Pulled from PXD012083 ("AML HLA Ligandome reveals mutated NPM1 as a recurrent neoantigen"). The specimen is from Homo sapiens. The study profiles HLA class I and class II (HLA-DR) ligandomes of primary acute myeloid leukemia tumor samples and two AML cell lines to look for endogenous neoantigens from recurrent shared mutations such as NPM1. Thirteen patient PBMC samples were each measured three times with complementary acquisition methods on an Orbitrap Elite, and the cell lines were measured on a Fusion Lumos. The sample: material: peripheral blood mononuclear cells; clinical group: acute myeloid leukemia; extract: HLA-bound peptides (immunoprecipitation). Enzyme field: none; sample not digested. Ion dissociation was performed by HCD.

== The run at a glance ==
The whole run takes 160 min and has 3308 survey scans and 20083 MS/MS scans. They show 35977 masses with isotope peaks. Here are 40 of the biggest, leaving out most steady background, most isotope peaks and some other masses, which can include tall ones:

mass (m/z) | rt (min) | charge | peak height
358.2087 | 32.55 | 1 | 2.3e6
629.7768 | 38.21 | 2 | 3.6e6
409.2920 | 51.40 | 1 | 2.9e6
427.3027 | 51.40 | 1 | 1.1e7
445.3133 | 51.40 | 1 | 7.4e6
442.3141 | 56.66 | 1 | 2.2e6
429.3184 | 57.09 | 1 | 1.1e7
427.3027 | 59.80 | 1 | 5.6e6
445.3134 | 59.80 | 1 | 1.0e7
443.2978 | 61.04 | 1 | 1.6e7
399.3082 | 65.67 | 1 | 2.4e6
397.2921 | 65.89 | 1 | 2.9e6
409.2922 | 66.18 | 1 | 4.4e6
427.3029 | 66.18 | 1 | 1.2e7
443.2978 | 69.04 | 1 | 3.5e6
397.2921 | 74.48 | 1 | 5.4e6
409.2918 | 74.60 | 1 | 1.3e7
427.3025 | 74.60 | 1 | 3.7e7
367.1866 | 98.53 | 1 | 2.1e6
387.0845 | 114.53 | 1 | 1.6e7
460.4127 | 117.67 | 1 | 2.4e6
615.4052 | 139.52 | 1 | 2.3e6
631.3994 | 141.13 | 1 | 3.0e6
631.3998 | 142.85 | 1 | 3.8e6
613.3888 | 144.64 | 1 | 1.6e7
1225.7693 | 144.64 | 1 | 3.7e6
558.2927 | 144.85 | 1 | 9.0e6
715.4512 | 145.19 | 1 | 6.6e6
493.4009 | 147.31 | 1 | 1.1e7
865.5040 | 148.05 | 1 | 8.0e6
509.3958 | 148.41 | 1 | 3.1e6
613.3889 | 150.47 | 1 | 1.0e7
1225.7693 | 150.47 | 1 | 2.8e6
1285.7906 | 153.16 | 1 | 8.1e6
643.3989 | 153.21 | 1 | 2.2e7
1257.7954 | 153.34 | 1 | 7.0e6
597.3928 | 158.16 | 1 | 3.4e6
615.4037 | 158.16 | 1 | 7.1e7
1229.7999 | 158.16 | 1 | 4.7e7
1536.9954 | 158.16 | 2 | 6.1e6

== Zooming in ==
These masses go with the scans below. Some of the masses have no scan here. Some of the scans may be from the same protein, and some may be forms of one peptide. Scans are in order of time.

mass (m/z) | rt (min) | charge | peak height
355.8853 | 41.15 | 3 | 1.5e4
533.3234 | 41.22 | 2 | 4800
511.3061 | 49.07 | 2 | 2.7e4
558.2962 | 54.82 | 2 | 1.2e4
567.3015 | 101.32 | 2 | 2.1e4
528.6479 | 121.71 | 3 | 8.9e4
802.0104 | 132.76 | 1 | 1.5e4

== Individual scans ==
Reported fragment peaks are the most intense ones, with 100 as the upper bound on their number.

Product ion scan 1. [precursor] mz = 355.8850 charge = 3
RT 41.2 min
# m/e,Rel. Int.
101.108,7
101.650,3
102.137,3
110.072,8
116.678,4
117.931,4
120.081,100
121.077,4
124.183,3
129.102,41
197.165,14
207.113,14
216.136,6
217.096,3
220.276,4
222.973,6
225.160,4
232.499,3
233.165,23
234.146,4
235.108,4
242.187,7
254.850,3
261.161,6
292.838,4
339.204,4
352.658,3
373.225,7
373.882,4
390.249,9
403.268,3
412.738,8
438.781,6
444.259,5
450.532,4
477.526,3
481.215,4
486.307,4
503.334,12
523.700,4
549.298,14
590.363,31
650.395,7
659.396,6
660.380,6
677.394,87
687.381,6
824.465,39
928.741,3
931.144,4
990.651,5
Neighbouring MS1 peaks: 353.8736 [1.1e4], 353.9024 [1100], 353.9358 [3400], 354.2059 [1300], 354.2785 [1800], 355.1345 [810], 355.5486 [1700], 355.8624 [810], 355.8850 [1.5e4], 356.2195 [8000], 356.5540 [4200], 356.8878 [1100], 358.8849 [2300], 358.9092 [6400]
Peptide: KLFSSLRSK (confidence 99%)
From: ATP-binding cassette sub-family C member 4 (ABCC4, O15439)
Peak assignments: 120.081 = imm. F | 677.394 = y6 | 129.102 = y1-H2O | 824.465 = y7 | 590.363 = y5 | 233.165 = int. LF-CO | 207.113 = int. FS-CO | 503.334 = y4 | 390.249 = y3 | 412.738 = y7(2+) | 373.225 = y3-NH3 | 242.187 = b2 | 101.108 = a1 | 216.136 = y2-H2O | 660.380 = y6-NH3 | 659.396 = y6-H2O | 261.161 = int. LF | 444.259 = int. SSLR | 486.307 = y4-NH3 | 225.160 = b2-NH3 | 339.204 = y6(2+) | 234.146 = y2 | 235.108 = int. FS | 217.096 = int. FS-H2O

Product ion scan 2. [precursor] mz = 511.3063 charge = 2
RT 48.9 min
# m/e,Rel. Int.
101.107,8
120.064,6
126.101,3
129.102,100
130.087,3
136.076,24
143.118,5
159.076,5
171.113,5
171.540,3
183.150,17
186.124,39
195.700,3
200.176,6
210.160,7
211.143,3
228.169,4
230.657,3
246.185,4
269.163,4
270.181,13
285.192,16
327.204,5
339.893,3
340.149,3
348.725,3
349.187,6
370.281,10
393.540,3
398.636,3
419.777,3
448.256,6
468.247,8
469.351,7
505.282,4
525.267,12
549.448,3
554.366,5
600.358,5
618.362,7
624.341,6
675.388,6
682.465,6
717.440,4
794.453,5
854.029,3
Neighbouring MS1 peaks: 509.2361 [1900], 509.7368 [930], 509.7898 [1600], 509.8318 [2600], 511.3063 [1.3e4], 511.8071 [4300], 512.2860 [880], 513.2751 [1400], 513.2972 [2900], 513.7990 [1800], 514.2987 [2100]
Peptide: KVGIVGKYGT (confidence 99%)
From: Large ribosomal subunit protein eL43 (RPL37A, P61513)
Peak assignments: 136.076 = imm. Y | 285.192 = b3 | 270.181 = int. VGI | 525.267 = y5 | 468.247 = y4 | 101.107 = a1 | 210.160 = b2-H2O | 448.256 = int. VGKY | 624.341 = y6 | 120.064 = y1 | 682.465 = b7 | 200.176 = a2 | 349.187 = int. GKY | 794.453 = y8 | 554.366 = b6 | 159.076 = y2-H2O | 327.204 = int. GIVG | 228.169 = b2 | 340.149 = y3 | 211.143 = b2-NH3

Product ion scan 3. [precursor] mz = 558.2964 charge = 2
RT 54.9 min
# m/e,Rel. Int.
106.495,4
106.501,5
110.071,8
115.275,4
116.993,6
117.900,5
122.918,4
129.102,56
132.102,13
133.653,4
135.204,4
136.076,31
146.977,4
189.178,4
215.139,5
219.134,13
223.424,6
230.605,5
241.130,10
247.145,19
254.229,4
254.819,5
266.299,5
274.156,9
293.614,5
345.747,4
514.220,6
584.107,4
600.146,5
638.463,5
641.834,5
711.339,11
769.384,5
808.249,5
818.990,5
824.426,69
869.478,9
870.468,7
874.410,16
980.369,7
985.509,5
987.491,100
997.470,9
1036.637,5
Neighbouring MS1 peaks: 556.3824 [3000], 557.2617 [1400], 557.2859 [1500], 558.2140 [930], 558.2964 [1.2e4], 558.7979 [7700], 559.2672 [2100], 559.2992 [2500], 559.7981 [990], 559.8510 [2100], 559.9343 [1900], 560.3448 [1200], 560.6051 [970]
Peptide: KYGTRYGASL (confidence 98%)
From: Large ribosomal subunit protein eL43 (RPL37A, P61513)
Peak assignments: 987.491 = y9 | 824.426 = y8 | 136.076 = imm. Y | 132.102 = y1 | 219.134 = y2 | 274.156 = b2-H2O

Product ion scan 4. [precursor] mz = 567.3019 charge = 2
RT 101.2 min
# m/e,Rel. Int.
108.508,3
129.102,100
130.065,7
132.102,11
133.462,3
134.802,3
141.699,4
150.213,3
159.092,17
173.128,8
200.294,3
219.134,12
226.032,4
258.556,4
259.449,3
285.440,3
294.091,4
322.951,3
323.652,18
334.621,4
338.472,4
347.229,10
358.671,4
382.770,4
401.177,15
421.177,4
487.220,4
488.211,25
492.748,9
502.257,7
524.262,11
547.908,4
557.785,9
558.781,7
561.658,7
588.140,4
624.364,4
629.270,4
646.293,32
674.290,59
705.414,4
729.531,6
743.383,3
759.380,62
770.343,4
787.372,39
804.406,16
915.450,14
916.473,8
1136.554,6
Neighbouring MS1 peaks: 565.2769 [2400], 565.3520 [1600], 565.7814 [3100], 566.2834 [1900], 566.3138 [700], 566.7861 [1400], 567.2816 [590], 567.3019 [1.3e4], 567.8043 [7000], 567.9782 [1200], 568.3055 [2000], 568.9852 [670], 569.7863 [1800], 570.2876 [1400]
Peptide: REDSWLKSL (confidence 99%)
From: Protein NipSnap homolog 2 (NIPSNAP2, O75323)
Peak assignments: 759.380 = a6 | 674.290 = b5 | 787.372 = b6 | 646.293 = a5 | 488.211 = b4 | 159.092 = imm. W | 401.177 = b3 | 219.134 = y2 | 132.102 = y1 | 347.229 = y3 | 492.748 = b8-H2O(2+) | 558.781 = precursor-NH3(2+) | 770.343 = b6-NH3

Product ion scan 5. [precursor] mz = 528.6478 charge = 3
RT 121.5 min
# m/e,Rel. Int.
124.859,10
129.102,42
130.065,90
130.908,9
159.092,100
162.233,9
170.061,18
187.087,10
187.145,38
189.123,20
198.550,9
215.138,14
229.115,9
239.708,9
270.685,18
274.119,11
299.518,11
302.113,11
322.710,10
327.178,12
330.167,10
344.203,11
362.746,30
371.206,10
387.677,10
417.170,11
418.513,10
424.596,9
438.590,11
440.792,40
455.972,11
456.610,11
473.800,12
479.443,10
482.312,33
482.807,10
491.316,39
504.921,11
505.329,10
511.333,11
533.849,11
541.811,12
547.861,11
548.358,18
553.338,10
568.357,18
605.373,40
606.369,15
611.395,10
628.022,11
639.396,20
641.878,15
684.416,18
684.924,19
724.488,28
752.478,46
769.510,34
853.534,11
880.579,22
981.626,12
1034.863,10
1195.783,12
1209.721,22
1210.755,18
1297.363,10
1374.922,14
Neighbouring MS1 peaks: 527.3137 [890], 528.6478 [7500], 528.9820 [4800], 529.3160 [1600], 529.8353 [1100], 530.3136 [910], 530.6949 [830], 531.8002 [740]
Peptide: [Acetyl]-AGRKLALKTIDWVA (confidence 99%)
From: ATP synthase peripheral stalk subunit d, mitochondrial (ATP5PD, O75947)
Peak assignments: 159.092 = imm. W | 752.478 = b7 | 605.373 = b11(2+) | 440.792 = b8(2+) | 491.316 = b9(2+) | 482.312 = b9-H2O(2+) | 724.488 = a7 | 880.579 = b8 | 1209.721 = b11 | 189.123 = y2 | 639.396 = b6 | 568.357 = b5 | 981.626 = b9 | 327.178 = b3 | 547.861 = b10(2+) | 482.807 = b9-NH3(2+) | 330.167 = int. TID

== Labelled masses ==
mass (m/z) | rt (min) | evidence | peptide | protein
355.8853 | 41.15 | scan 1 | KLFSSLRSK | ABCC4
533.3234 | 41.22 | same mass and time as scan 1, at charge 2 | KLFSSLRSK | ABCC4
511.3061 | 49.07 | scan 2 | KVGIVGKYGT | RPL37A
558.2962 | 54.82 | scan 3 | KYGTRYGASL | RPL37A
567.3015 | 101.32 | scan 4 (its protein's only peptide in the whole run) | REDSWLKSL | NIPSNAP2 (rests on one peptide)
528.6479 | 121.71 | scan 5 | [Acetyl]-AGRKLALKTIDWVA | ATP5PD
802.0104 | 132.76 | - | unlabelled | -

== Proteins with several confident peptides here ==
- Scans 2 and 3: 2 peptides of Large ribosomal subunit protein eL43 (RPL37A, P61513). These scans cover residues 7-22 of its 92 residues.